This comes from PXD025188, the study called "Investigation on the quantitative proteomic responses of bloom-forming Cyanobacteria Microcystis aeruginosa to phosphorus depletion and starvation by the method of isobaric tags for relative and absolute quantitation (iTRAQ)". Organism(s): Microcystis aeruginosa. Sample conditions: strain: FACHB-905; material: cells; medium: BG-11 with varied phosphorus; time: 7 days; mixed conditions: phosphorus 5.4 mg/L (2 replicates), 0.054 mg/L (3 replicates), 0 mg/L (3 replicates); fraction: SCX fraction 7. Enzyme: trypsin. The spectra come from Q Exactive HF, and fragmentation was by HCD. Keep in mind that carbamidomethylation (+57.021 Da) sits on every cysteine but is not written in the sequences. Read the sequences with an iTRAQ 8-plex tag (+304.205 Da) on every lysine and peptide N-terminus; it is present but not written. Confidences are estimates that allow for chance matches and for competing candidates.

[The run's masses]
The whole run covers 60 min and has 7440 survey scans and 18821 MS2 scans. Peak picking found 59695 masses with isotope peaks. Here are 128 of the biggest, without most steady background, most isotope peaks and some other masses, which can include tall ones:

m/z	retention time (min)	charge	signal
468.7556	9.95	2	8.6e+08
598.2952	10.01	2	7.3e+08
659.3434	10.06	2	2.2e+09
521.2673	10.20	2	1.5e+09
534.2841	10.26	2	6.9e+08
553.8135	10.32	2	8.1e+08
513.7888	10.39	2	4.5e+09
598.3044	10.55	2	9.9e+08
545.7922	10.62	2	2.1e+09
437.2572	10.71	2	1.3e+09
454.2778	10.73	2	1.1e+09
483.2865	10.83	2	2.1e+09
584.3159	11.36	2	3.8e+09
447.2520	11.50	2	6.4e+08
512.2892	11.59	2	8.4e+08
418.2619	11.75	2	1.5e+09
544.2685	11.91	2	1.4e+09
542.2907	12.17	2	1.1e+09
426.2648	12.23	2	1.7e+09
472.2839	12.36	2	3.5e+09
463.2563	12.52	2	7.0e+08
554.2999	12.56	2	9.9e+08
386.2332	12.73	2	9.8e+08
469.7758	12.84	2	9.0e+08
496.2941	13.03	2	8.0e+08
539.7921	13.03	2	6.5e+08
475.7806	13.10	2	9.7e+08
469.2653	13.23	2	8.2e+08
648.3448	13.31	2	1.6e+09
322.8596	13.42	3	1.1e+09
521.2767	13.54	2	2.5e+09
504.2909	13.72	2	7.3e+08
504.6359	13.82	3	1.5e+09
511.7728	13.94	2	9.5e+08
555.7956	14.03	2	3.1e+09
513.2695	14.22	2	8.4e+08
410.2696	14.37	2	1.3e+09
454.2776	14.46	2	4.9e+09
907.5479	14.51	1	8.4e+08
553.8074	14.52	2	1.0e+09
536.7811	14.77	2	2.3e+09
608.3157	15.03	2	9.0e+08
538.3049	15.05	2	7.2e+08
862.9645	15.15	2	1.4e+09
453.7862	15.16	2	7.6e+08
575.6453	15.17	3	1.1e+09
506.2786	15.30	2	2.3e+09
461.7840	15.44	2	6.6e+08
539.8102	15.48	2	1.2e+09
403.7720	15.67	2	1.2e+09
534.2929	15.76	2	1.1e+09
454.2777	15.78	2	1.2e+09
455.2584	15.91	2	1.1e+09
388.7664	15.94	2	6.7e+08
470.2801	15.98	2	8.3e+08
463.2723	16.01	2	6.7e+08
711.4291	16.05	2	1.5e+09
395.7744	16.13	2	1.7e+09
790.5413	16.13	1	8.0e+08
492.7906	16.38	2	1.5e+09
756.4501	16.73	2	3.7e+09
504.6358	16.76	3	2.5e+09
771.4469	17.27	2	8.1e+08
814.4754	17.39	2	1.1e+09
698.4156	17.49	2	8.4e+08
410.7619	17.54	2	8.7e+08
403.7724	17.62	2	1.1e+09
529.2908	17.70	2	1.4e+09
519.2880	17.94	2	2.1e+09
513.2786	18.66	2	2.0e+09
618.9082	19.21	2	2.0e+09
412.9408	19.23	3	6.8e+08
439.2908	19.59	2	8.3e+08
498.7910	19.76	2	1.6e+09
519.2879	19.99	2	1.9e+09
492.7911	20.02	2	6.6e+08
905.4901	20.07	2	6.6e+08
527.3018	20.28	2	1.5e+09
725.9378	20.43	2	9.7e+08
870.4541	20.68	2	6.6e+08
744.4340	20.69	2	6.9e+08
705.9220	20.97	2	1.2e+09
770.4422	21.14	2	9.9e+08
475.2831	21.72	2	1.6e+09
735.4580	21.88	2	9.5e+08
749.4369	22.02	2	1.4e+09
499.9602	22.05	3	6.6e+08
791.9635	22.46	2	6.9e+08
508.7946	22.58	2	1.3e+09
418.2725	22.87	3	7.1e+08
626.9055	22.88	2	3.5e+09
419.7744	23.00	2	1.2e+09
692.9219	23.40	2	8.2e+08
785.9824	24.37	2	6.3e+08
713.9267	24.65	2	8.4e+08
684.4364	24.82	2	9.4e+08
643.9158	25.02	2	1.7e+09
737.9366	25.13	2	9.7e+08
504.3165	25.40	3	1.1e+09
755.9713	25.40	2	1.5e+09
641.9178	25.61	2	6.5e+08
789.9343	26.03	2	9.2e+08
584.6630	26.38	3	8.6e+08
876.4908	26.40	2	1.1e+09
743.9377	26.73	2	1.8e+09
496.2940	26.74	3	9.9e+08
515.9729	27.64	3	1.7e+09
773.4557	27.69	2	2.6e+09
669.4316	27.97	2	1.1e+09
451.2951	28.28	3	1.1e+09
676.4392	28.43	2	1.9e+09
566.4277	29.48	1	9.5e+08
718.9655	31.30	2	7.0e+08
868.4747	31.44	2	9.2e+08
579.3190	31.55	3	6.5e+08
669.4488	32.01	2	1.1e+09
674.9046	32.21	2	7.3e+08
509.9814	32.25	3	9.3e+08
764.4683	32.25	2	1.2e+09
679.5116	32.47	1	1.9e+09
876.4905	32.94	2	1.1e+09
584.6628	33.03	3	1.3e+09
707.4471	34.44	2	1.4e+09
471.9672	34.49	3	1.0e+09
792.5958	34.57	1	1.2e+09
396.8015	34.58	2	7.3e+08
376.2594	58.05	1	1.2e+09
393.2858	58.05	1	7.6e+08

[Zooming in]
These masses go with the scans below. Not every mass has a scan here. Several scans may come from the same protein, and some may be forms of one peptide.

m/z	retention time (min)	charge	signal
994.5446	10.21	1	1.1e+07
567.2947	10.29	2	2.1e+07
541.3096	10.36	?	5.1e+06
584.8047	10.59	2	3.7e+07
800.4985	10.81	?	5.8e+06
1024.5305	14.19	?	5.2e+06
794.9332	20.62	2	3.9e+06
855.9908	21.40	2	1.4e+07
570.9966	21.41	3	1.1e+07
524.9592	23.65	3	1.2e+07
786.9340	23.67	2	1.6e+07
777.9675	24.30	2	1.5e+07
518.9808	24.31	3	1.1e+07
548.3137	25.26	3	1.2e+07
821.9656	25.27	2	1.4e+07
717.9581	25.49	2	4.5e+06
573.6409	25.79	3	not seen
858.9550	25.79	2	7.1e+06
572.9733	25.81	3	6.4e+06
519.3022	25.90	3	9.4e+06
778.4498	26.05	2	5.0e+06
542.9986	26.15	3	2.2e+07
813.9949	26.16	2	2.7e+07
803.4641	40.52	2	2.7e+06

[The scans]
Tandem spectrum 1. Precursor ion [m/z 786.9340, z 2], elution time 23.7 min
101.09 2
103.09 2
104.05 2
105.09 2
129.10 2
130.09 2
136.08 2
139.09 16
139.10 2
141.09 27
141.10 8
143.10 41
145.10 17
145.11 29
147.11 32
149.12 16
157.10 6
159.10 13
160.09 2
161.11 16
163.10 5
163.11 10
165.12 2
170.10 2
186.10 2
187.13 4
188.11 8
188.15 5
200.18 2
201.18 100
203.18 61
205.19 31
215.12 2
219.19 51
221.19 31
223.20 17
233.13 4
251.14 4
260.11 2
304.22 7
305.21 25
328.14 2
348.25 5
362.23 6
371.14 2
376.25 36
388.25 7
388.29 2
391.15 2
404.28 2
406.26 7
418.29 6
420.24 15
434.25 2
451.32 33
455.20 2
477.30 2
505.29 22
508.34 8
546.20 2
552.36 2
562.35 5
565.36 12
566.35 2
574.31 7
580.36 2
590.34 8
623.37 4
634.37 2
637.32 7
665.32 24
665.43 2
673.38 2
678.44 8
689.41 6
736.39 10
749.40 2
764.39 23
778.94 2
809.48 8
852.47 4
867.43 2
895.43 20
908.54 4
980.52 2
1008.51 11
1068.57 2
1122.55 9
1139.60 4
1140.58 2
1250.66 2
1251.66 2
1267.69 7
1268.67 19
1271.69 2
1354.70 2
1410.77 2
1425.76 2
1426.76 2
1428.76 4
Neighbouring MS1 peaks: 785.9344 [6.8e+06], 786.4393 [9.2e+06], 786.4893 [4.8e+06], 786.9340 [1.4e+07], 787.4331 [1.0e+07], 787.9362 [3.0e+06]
Peak identities: 104.05 is immonium M | 305.21 is intact tag | 348.25 is a1 | 376.25 is b1 | 451.32 is y1 | 477.30 is a2 | 505.29 is b2 | 565.36 is y2 | 637.32 is a3 | 665.32 is b3 | 678.44 is y3 | 736.39 is a4 | 764.39 is b4 | 809.48 is y4 | 867.43 is a5 | 895.43 is b5 | 908.54 is y5 | 980.52 is a6 | 1008.51 is b6 | 1068.57 is y6 | 1122.55 is b7
Sequence: AECVMLNK (prob. 0.99)
Protein: Pyruvate kinase (MAE_03940, B0JN52)

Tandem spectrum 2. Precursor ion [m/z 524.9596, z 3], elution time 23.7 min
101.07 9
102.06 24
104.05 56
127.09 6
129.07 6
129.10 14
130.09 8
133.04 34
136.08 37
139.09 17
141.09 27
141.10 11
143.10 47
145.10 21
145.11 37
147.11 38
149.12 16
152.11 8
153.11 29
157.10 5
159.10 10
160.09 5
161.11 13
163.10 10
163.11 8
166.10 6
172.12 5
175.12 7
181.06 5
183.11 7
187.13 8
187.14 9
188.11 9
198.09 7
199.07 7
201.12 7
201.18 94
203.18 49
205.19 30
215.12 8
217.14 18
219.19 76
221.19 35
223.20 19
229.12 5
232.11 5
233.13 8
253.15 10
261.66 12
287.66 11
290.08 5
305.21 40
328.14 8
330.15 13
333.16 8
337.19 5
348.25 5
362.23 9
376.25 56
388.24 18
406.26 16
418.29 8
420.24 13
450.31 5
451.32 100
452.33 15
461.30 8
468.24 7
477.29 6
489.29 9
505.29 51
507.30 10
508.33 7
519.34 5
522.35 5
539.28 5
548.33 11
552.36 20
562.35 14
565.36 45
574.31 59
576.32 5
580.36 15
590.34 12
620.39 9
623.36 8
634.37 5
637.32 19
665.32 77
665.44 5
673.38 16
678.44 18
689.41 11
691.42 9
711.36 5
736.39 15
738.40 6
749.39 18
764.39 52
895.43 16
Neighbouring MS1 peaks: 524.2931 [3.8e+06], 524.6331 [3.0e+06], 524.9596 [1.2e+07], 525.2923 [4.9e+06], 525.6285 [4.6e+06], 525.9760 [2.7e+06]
Same neutral mass as scan 1, at another charge and at about the same time. Shared peaks include that scan's b1, b2, b3, b4, b5, y1, y2 and y3.
Peak identities: 102.06 is immonium E | 104.05 is immonium M | 133.04 is immonium C(cam) | 305.21 is intact tag | 348.25 is a1 | 376.25 is b1 | 451.32 is y1 | 477.29 is a2 | 505.29 is b2 | 548.33 is y2-NH3 | 565.36 is y2 | 637.32 is a3 | 665.32 is b3 | 678.44 is y3 | 736.39 is a4 | 764.39 is b4 | 895.43 is b5
Sequence: AECVMLNK (prob. 0.99)
Protein: Pyruvate kinase (MAE_03940, B0JN52)

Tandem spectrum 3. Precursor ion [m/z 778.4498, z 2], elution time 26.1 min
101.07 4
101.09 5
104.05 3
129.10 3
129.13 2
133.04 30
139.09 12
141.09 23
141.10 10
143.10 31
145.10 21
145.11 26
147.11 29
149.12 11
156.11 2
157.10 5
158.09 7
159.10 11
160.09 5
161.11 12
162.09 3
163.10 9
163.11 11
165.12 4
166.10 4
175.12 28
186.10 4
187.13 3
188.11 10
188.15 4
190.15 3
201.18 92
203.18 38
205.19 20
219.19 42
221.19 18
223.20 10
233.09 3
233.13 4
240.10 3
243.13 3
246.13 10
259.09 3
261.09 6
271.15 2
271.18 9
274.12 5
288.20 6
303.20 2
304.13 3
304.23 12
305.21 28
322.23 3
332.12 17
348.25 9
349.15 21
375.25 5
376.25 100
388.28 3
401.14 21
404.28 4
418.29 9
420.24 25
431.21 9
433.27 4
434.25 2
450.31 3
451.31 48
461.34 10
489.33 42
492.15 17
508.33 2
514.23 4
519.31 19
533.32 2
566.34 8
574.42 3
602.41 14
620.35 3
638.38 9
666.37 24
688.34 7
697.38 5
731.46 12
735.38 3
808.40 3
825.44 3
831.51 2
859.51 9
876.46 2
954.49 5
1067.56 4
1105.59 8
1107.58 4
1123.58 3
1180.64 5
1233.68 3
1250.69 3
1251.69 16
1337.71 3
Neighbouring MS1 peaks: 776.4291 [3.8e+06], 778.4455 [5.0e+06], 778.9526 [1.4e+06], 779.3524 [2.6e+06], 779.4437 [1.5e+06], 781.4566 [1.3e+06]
Peak identities: 101.07 is immonium Q | 104.05 is immonium M | 305.21 is intact tag | 348.25 is a1 | 376.25 is b1 | 451.31 is y1 | 461.34 is a2 | 489.33 is b2 | 566.34 is y2 | 574.42 is a3 | 602.41 is b3 | 697.38 is y3 | 731.46 is b4 | 808.40 is y4-NH3 | 825.44 is y4 | 859.51 is b5 | 954.49 is y5 | 1067.56 is y6 | 1105.59 is b7 | 1180.64 is y7
Sequence: AIIEQMDK (prob. 0.99)
Protein: Histidinol-phosphate aminotransferase (hisC, B0JJJ7)

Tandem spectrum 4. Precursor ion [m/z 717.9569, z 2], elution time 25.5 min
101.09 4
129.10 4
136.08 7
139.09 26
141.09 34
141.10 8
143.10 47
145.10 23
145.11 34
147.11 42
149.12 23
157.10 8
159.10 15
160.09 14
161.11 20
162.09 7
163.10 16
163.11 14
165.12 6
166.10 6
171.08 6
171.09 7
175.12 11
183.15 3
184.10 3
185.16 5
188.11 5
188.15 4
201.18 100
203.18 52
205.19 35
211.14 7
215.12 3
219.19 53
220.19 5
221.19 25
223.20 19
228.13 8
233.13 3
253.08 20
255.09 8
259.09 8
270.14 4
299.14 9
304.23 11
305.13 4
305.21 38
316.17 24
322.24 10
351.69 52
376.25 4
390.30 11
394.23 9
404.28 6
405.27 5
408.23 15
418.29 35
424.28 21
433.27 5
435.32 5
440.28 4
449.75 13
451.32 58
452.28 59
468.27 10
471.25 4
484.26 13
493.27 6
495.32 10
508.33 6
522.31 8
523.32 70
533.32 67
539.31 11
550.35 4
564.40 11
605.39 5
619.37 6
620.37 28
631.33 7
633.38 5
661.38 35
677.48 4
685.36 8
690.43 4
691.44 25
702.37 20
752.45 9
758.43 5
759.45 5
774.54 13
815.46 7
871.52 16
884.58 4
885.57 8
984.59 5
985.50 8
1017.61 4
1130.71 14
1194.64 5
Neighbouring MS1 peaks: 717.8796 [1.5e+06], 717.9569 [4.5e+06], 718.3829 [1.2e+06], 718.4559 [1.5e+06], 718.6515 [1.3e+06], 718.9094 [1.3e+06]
Peak identities: 305.21 is intact tag | 390.30 is a1 | 418.29 is b1 | 451.32 is y1 | 533.32 is b2 | 564.40 is y2 | 633.38 is a3 | 661.38 is b3 | 677.48 is y3 | 758.43 is b4 | 774.54 is y4 | 871.52 is b5 | 885.57 is y5-NH3 | 984.59 is b6 | 1017.61 is y6
Sequence: LDQPLIK (prob. 0.98)
Protein: Translocation and assembly module TamB C-terminal domain-containing protein (MAE_43590, B0JSM3)

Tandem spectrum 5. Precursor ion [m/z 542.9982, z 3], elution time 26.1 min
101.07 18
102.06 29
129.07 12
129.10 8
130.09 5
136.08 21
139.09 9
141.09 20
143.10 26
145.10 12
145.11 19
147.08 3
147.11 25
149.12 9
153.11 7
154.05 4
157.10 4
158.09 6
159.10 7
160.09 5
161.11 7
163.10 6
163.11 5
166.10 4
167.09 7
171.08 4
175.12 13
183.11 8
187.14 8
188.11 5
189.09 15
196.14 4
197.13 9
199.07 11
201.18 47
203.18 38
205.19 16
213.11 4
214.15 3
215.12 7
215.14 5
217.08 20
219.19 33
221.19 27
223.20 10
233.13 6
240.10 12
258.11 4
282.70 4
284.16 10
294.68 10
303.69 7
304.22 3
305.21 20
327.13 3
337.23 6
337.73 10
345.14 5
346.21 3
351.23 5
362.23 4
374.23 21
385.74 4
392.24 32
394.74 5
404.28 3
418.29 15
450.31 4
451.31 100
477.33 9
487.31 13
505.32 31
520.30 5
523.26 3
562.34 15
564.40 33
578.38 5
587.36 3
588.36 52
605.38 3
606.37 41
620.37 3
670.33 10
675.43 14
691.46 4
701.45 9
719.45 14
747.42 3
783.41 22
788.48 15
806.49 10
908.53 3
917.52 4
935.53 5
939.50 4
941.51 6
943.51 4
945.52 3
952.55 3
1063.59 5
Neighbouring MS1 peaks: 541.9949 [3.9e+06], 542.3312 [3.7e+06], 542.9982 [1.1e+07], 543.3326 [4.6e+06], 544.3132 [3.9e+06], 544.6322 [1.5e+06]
Peak identities: 101.07 is immonium Q | 102.06 is immonium E | 282.70 is y2(2+) | 305.21 is intact tag | 327.13 is internal-SEQ-H2O | 345.14 is internal-SEQ | 392.24 is b1 | 451.31 is y1 | 477.33 is a2 | 487.31 is b2-H2O | 505.32 is b2 | 564.40 is y2 | 578.38 is a3 | 588.36 is b3-H2O | 606.37 is b3 | 675.43 is y3-NH3 | 691.46 is a4 | 701.45 is b4-H2O | 719.45 is b4 | 788.48 is b5-H2O | 806.49 is b5 | 908.53 is y5 | 917.52 is b6-H2O | 935.53 is b6 | 1063.59 is b7
Sequence: SLTLSEQLK (prob. 0.99)
Protein: Pyruvate kinase (MAE_03940, B0JN52)

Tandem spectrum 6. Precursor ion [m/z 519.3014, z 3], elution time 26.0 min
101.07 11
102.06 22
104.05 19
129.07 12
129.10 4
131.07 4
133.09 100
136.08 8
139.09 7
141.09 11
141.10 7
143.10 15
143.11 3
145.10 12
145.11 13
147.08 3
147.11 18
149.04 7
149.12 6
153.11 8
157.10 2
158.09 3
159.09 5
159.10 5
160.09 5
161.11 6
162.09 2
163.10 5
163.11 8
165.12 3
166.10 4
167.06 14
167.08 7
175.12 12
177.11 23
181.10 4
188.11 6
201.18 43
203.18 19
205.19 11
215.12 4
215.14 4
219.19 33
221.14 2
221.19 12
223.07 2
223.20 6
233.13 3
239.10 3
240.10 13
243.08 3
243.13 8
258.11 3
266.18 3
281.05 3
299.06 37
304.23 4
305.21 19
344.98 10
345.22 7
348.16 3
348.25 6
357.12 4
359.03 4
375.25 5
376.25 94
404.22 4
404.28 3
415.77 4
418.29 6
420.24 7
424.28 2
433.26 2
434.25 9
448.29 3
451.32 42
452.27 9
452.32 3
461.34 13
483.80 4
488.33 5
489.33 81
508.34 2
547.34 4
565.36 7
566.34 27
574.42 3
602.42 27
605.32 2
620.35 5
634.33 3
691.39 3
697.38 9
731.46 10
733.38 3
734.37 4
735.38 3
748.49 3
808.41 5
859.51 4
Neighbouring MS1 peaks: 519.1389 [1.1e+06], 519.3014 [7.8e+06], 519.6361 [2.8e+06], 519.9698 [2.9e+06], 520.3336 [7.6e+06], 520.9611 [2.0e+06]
Same neutral mass as scan 3, in a different charge state and at about the same time. Shared peaks include scan 3's b1, b2, b3, b4, b5, y1, y2 and y3.
Peak identities: 101.07 is immonium Q | 102.06 is immonium E | 104.05 is immonium M | 305.21 is intact tag | 348.25 is a1 | 376.25 is b1 | 404.22 is y4-H2O(2+) | 451.32 is y1 | 461.34 is a2 | 489.33 is b2 | 566.34 is y2 | 574.42 is a3 | 602.42 is b3 | 697.38 is y3 | 731.46 is b4 | 808.41 is y4-NH3 | 859.51 is b5
Sequence: AIIEQMDK (prob. 0.99)
Protein: Histidinol-phosphate aminotransferase (hisC, B0JJJ7)

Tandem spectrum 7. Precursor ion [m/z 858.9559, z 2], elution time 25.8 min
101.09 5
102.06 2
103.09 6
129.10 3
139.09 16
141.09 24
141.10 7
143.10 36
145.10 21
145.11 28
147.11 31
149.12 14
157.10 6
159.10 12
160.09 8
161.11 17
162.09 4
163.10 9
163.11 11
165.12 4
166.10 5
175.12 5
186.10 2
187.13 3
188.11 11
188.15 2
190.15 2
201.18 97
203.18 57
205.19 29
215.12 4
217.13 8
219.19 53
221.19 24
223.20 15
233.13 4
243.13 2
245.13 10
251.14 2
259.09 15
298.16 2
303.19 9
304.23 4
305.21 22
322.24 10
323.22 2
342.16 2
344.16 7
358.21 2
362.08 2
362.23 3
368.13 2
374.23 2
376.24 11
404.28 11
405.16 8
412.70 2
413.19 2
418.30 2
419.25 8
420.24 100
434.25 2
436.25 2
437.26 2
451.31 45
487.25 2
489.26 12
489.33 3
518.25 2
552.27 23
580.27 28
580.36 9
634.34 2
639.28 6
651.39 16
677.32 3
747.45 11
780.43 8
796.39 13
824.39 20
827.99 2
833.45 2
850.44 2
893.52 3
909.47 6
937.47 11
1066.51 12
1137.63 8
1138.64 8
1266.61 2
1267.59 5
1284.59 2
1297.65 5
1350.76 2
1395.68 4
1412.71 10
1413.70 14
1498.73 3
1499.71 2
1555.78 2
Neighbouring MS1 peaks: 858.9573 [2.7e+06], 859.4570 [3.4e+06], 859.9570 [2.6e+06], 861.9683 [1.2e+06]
Peak identities: 102.06 is immonium E | 305.21 is intact tag | 358.21 is internal-PFL | 420.24 is b1 | 451.31 is y1 | 487.25 is internal-PFLE | 552.27 is a2 | 580.27 is b2 | 580.36 is y2 | 651.39 is y3 | 677.32 is b3 | 780.43 is y4 | 796.39 is a4 | 824.39 is b4 | 850.44 is precursor-NH3(2+) | 893.52 is y5 | 909.47 is a5 | 937.47 is b5 | 1066.51 is b6 | 1137.63 is y7 | 1138.64 is y7+i | 1297.65 is y8
Sequence: DCPFLEAEK (prob. 0.99)
Protein: magnesium chelatase (chlH, B0JKC5)

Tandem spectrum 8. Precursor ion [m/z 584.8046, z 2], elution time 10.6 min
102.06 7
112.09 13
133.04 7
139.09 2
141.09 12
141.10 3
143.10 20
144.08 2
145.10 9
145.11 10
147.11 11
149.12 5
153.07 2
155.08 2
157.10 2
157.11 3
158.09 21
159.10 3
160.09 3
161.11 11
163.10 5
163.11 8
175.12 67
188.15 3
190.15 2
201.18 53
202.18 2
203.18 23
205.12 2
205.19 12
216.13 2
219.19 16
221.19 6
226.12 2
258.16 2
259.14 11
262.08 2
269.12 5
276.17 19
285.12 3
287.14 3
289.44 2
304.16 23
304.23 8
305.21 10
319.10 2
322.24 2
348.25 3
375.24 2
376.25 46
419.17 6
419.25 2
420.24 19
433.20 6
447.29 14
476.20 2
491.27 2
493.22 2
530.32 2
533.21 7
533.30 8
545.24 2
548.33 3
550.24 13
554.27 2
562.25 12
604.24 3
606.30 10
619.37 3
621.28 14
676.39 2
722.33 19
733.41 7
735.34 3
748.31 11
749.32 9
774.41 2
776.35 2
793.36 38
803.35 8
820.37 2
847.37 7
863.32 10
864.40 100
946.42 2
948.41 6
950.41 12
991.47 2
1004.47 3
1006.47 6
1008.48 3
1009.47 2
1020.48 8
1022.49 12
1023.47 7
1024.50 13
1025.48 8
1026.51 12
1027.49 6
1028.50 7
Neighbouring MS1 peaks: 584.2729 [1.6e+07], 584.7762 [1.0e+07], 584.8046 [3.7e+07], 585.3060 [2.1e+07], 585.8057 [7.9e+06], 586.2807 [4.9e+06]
Peak identities: 112.09 is immonium R-NH3 | 133.04 is immonium C(cam) | 157.11 is y1-H2O | 158.09 is y1-NH3 | 175.12 is y1 | 258.16 is y2-H2O | 259.14 is y2-NH3 | 276.17 is y2 | 287.14 is internal-TAGG | 319.10 is internal-GCT | 348.25 is a1 | 376.25 is b1 | 419.17 is y3-NH3 | 447.29 is b2 | 476.20 is y4-NH3 | 493.22 is y4 | 530.32 is b3-H2O | 533.21 is y5-NH3 | 548.33 is b3 | 550.24 is y5 | 604.24 is y6-NH3 | 619.37 is b4 | 621.28 is y6 | 676.39 is b5 | 722.33 is y7 | 733.41 is b6 | 793.36 is y8
Sequence: AATAGGCTR (prob. 0.99)
Protein: Dihydroorotase (MAE_14180, B0JU52)

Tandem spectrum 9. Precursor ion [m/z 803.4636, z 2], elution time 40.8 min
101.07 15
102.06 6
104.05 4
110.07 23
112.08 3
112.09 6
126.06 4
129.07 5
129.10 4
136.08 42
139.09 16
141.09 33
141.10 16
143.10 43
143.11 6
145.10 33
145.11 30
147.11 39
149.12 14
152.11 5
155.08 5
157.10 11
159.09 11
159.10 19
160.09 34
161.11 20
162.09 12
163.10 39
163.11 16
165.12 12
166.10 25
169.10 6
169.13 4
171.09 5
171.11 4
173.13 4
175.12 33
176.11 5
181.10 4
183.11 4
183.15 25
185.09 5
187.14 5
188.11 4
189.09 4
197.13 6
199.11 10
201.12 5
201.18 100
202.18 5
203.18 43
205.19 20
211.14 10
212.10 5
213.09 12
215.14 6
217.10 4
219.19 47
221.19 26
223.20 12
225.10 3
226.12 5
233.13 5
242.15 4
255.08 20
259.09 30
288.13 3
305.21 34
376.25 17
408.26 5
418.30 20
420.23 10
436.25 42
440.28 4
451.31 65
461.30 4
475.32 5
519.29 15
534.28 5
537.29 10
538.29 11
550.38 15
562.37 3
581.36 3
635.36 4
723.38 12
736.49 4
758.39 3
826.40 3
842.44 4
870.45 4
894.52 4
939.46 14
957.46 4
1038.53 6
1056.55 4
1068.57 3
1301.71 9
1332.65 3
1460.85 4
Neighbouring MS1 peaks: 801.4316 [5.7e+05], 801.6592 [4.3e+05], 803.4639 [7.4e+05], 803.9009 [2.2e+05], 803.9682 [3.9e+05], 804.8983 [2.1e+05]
Peak identities: 104.05 is immonium M | 159.09 is immonium W | 408.26 is a1 | 436.25 is b1 | 451.31 is y1 | 519.29 is b2-H2O | 537.29 is b2 | 550.38 is y2 | 723.38 is b3 | 736.49 is y4 | 870.45 is b4 | 939.46 is b5-H2O | 1038.53 is b6-H2O | 1056.55 is b6
Sequence: MTWFSVVK (prob. 0.70)
Protein: 9,9'-di-cis-zeta-carotene desaturase (crtQ, B0JY94), if the peptide is right

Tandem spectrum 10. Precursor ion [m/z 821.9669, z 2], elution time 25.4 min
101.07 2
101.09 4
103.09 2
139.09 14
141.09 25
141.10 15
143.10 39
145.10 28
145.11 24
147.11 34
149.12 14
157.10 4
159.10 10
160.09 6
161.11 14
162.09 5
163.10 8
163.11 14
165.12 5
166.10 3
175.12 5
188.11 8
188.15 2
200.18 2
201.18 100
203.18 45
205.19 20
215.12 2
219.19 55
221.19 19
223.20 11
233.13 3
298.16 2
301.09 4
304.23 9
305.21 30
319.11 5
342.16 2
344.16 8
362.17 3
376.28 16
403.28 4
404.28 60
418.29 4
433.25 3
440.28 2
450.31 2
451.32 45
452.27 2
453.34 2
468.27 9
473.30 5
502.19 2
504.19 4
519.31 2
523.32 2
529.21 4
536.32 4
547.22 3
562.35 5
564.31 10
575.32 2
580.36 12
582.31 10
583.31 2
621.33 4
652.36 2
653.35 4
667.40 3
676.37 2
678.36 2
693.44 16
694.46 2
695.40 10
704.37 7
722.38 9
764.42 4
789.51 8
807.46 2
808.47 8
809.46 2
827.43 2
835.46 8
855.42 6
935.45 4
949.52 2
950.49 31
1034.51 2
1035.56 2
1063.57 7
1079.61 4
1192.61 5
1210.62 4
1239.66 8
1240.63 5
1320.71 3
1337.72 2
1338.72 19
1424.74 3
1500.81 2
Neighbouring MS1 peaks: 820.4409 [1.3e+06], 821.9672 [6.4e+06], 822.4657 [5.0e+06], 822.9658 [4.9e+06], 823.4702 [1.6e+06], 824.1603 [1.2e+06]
Peak identities: 301.09 is internal-CGT-H2O | 305.21 is intact tag | 319.11 is internal-CGT | 376.28 is a1 | 404.28 is b1 | 451.32 is y1 | 452.27 is y5-H2O(2+) | 536.32 is a2 | 562.35 is y2-H2O | 564.31 is b2 | 580.36 is y2 | 621.33 is b3 | 693.44 is y3 | 704.37 is b4-H2O | 722.38 is b4 | 807.46 is a5 | 808.47 is y4 | 835.46 is b5 | 950.49 is b6 | 1063.57 is b7 | 1079.61 is y7 | 1192.61 is b8 | 1239.66 is y8
Sequence: VCGTIDIEK (prob. 0.99)
Protein: Mg-protoporphyrin IX chelatase (chlI, B0JVW7)

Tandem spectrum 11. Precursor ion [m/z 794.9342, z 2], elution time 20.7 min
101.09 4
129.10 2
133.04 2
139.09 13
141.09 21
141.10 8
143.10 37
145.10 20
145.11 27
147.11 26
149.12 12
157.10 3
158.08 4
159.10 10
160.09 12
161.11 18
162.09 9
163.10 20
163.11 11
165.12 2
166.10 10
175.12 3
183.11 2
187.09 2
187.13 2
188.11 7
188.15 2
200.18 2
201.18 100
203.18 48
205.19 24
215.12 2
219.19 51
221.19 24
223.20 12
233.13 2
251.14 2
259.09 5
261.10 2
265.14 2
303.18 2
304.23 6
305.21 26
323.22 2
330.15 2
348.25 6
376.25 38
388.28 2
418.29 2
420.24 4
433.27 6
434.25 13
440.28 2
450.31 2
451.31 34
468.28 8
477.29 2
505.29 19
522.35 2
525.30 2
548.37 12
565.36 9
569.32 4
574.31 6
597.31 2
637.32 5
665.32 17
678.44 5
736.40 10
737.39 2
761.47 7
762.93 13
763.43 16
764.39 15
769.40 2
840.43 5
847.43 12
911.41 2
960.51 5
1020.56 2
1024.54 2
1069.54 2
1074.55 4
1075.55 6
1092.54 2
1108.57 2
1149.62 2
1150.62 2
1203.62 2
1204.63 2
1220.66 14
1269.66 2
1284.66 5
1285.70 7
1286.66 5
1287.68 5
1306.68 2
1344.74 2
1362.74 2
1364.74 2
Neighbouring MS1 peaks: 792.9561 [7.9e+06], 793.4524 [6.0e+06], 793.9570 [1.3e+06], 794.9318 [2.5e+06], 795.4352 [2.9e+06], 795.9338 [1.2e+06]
Compared with scan 2, the neutral mass is about 16.00 Da heavier. The peaks in common include scan 2's b1, b2, b3, b4, y1, y2 and y3. Shifted by that mass: that scan's b5 to 911.41.
Peak identities: 133.04 is immonium C(cam) | 305.21 is intact tag | 348.25 is a1 | 376.25 is b1 | 451.31 is y1 | 477.29 is a2 | 505.29 is b2 | 565.36 is y2 | 637.32 is a3 | 665.32 is b3 | 678.44 is y3 | 761.47 is y4-CH4SO | 762.93 is precursor-CH4SO(2+) | 763.43 is precursor-CH4SO(2+)+i | 764.39 is b4 | 847.43 is b5-CH4SO | 911.41 is b5 | 960.51 is b6-CH4SO | 1074.55 is b7-CH4SO | 1149.62 is y7-CH4SO | 1150.62 is y7-CH4SO+i
Sequence: AECVM(+15.99)LNK (prob. 0.99)
Protein: Pyruvate kinase (MAE_03940, B0JN52)

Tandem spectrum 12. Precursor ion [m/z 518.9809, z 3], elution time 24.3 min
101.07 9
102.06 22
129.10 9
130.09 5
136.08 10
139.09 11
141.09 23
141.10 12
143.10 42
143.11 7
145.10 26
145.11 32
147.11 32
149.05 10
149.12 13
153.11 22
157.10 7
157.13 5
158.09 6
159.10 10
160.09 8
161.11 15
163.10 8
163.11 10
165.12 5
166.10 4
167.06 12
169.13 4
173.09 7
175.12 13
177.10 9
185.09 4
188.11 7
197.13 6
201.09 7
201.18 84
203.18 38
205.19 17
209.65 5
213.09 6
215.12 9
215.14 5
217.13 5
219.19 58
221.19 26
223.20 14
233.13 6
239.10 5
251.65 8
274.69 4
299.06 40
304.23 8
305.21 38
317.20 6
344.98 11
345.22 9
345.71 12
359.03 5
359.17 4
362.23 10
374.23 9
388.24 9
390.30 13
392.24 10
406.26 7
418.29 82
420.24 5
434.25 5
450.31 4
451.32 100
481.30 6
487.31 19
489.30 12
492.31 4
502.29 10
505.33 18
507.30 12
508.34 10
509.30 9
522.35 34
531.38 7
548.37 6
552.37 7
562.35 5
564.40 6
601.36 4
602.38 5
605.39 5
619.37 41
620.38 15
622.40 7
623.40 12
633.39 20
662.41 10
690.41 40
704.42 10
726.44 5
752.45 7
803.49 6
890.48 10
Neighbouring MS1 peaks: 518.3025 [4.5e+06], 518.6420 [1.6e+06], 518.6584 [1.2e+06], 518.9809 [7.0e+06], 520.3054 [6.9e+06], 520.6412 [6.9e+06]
Peak identities: 102.06 is immonium E | 305.21 is intact tag | 390.30 is a1 | 418.29 is b1 | 451.32 is y1 | 487.31 is b2-H2O | 505.33 is b2 | 522.35 is y2 | 601.36 is b3-H2O | 605.39 is y3-H2O | 619.37 is b3 | 623.40 is y3 | 662.41 is a4 | 690.41 is b4 | 752.45 is y4 | 803.49 is b5
Sequence: LSNAIETAK (prob. 0.99)
Protein: Uncharacterized protein (MAE_20470, B0JXP2)

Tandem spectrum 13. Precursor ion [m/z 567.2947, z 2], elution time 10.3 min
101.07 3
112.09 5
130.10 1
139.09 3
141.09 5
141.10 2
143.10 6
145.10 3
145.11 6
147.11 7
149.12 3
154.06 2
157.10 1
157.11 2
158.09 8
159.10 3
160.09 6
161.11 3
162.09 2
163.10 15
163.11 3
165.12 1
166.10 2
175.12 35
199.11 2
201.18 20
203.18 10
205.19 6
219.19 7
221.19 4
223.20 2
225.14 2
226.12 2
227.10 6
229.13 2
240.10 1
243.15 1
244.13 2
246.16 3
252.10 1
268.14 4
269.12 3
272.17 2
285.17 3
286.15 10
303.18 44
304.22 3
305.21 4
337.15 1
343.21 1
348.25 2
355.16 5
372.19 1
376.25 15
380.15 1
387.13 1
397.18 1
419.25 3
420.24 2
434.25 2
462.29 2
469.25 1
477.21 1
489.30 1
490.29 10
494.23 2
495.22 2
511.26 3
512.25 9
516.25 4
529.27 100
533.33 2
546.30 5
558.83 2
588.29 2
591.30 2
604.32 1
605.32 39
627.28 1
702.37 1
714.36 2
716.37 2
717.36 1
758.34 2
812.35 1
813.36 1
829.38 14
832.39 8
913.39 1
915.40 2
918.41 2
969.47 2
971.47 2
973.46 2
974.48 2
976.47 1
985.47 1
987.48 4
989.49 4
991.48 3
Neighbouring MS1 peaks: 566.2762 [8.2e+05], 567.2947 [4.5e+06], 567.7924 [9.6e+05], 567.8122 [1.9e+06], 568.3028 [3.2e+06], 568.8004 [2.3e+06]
Peak identities: 101.07 is immonium Q | 112.09 is immonium R-NH3 | 157.11 is y1-H2O | 158.09 is y1-NH3 | 175.12 is y1 | 199.11 is internal-PE-CO | 227.10 is internal-PE | 285.17 is y2-H2O | 286.15 is y2-NH3 | 303.18 is y2 | 305.21 is intact tag | 337.15 is internal-PEQ-H2O | 348.25 is a1 | 355.16 is internal-PEQ | 376.25 is b1 | 462.29 is a2 | 490.29 is b2 | 511.26 is y4-H2O | 512.25 is y4-NH3 | 529.27 is y4 | 588.29 is b3-NH3 | 605.32 is b3 | 627.28 is y5-NH3 | 702.37 is b4 | 758.34 is y6
Sequence: ANDPEQR (prob. 0.98)
Protein: Putative restriction endonuclease domain-containing protein (MAE_24330, B0JHA3)

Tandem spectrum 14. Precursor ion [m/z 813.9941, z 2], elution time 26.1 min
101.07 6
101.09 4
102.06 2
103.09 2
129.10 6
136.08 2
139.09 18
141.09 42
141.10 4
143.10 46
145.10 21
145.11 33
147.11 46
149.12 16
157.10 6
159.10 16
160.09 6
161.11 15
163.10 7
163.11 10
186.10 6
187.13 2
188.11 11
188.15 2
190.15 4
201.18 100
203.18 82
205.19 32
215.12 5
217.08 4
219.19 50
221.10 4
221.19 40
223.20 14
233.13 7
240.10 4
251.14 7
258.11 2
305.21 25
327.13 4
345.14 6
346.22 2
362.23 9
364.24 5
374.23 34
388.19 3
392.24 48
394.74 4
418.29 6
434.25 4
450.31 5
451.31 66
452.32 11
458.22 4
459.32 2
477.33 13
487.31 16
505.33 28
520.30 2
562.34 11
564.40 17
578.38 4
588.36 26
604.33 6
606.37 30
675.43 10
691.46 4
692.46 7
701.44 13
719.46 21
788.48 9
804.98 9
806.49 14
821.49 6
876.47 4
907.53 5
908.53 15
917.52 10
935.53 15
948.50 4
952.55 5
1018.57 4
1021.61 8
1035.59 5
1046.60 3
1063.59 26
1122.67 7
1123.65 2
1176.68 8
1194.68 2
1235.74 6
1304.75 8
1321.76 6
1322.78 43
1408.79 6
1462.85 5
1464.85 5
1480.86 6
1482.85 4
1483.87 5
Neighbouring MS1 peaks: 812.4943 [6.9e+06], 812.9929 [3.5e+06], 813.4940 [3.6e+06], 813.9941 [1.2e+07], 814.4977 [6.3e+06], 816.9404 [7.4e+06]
The same neutral mass as scan 5, in a different charge state and at about the same time. Shared peaks include that scan's b3, b4, b5, b6, b7, y1, y2 and y5.
Peak identities: 101.07 is immonium Q | 102.06 is immonium E | 327.13 is internal-SEQ-H2O | 345.14 is internal-SEQ | 364.24 is a1 | 392.24 is b1 | 451.31 is y1 | 458.22 is internal-LSEQ | 477.33 is a2 | 487.31 is b2-H2O | 505.33 is b2 | 564.40 is y2 | 578.38 is a3 | 588.36 is b3-H2O | 606.37 is b3 | 675.43 is y3-NH3 | 691.46 is a4 | 692.46 is y3 | 701.44 is b4-H2O | 719.46 is b4 | 788.48 is b5-H2O | 804.98 is precursor-H2O(2+) | 806.49 is b5 | 821.49 is y4 | 907.53 is a6 | 908.53 is y5 | 917.52 is b6-H2O | 935.53 is b6 | 1021.61 is y6 | 1035.59 is a7 | 1063.59 is b7 | 1122.67 is y7 | 1176.68 is b8 | 1235.74 is y8
Sequence: SLTLSEQLK (prob. 0.99)
Protein: Pyruvate kinase (MAE_03940, B0JN52)

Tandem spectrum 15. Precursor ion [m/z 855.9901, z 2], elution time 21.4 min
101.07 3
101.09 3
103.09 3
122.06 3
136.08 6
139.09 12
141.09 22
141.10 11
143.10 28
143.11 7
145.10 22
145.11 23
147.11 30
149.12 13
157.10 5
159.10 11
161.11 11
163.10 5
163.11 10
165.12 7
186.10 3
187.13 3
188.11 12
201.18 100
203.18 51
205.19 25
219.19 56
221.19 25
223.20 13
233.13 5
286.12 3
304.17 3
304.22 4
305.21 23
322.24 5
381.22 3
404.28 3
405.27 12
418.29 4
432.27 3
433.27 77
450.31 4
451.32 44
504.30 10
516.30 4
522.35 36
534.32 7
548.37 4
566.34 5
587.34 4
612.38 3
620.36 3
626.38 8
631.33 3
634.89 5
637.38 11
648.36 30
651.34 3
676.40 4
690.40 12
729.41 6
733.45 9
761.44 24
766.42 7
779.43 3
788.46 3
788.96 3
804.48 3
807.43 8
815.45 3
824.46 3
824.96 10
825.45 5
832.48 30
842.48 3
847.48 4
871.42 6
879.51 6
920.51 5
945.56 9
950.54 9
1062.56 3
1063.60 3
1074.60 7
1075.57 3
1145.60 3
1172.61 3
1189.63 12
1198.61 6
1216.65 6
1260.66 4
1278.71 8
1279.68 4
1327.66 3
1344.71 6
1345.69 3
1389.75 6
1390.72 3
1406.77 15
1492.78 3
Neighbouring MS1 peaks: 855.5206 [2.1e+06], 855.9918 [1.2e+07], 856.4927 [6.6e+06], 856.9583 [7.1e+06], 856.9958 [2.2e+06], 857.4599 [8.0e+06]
Peak identities: 101.07 is immonium Q | 305.21 is intact tag | 405.27 is a1 | 433.27 is b1 | 451.32 is y1 | 516.30 is b2-H2O | 522.35 is y2 | 534.32 is b2 | 620.36 is a3 | 631.33 is b3-NH3 | 637.38 is y3 | 648.36 is b3 | 733.45 is a4 | 761.44 is b4 | 766.42 is y4 | 815.45 is b5-NH3 | 832.48 is b5 | 847.48 is precursor-NH3(2+) | 879.51 is y5 | 945.56 is b6 | 950.54 is y6 | 1074.60 is b7 | 1172.61 is b8-NH3 | 1189.63 is b8 | 1260.66 is b9 | 1278.71 is y9
Sequence: QTNLALEDAK (prob. 0.99)
Protein: Translation initiation factor IF-2 (MAE_11830, B0JSW1)

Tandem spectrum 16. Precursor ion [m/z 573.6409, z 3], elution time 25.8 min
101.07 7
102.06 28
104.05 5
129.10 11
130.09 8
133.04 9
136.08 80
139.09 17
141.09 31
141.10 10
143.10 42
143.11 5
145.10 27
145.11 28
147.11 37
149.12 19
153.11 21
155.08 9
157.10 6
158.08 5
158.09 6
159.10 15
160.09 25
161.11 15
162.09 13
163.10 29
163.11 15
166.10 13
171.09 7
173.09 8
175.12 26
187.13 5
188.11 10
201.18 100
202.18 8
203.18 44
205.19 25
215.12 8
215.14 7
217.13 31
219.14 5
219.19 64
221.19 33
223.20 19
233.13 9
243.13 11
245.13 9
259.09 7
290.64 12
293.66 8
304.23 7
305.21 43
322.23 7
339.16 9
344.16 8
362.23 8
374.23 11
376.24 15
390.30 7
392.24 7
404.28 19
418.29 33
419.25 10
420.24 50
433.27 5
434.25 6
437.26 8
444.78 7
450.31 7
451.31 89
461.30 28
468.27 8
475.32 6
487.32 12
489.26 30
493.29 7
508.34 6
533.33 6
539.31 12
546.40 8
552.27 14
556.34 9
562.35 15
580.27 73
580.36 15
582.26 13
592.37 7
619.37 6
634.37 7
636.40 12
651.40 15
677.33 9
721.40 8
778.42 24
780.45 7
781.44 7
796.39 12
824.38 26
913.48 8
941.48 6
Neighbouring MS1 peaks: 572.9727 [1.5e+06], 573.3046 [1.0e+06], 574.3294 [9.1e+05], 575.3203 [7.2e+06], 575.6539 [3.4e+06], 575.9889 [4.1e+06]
Peak identities: 102.06 is immonium E | 133.04 is immonium C(cam) | 305.21 is intact tag | 392.24 is a1 | 420.24 is b1 | 451.31 is y1 | 552.27 is a2 | 562.35 is y2-H2O | 580.27 is b2 | 580.36 is y2 | 634.37 is y3-NH3 | 651.40 is y3 | 677.33 is b3 | 780.45 is y4 | 796.39 is a4 | 824.38 is b4
Sequence: DCPFLEAEK at M+2 (prob. 0.99)
Protein: magnesium chelatase (chlH, B0JKC5)

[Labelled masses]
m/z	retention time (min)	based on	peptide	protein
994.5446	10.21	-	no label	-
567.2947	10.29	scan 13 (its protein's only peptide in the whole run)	ANDPEQR	Putative restriction endonuclease domain-containing protein (B0JHA3) (rests on one peptide)
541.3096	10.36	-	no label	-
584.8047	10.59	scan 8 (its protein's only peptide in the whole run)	AATAGGCTR	Dihydroorotase (B0JU52) (rests on one peptide)
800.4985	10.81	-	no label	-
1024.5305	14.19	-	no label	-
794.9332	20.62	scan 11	AECVM(+15.99)LNK	Pyruvate kinase (B0JN52)
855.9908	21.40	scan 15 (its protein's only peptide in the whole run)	QTNLALEDAK	Translation initiation factor IF-2 (B0JSW1) (rests on one peptide)
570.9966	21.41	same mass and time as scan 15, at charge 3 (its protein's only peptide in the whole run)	QTNLALEDAK	Translation initiation factor IF-2 (B0JSW1) (rests on one peptide)
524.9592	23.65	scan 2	AECVMLNK	Pyruvate kinase (B0JN52)
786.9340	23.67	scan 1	AECVMLNK	Pyruvate kinase (B0JN52)
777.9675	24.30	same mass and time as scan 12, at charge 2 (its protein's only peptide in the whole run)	LSNAIETAK	Uncharacterized protein (B0JXP2) (rests on one peptide)
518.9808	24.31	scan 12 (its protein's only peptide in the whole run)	LSNAIETAK	Uncharacterized protein (B0JXP2) (rests on one peptide)
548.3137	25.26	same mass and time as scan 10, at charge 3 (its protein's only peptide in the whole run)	VCGTIDIEK	chlI (rests on one peptide)
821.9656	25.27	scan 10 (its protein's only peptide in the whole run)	VCGTIDIEK	chlI (rests on one peptide)
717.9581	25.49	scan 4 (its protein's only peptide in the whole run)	LDQPLIK	Translocation and assembly module TamB C-terminal domain-containing protein (B0JSM3) (rests on one peptide)
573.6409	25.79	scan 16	DCPFLEAEK at M+2	chlH
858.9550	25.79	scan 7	DCPFLEAEK	chlH
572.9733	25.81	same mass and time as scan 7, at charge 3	DCPFLEAEK	chlH
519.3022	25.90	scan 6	AIIEQMDK	hisC
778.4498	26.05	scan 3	AIIEQMDK	hisC
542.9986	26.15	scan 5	SLTLSEQLK	Pyruvate kinase (B0JN52)
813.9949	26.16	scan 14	SLTLSEQLK	Pyruvate kinase (B0JN52)
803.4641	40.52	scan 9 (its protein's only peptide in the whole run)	MTWFSVVK (uncertain)	crtQ, if the peptide is right (rests on one peptide)

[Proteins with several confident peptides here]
- Scans 1, 2, 5, 11 and 14: 2 peptides of Pyruvate kinase (MAE_03940, B0JN52). These scans cover residues 2-10 and 466-473 of its 509 residues.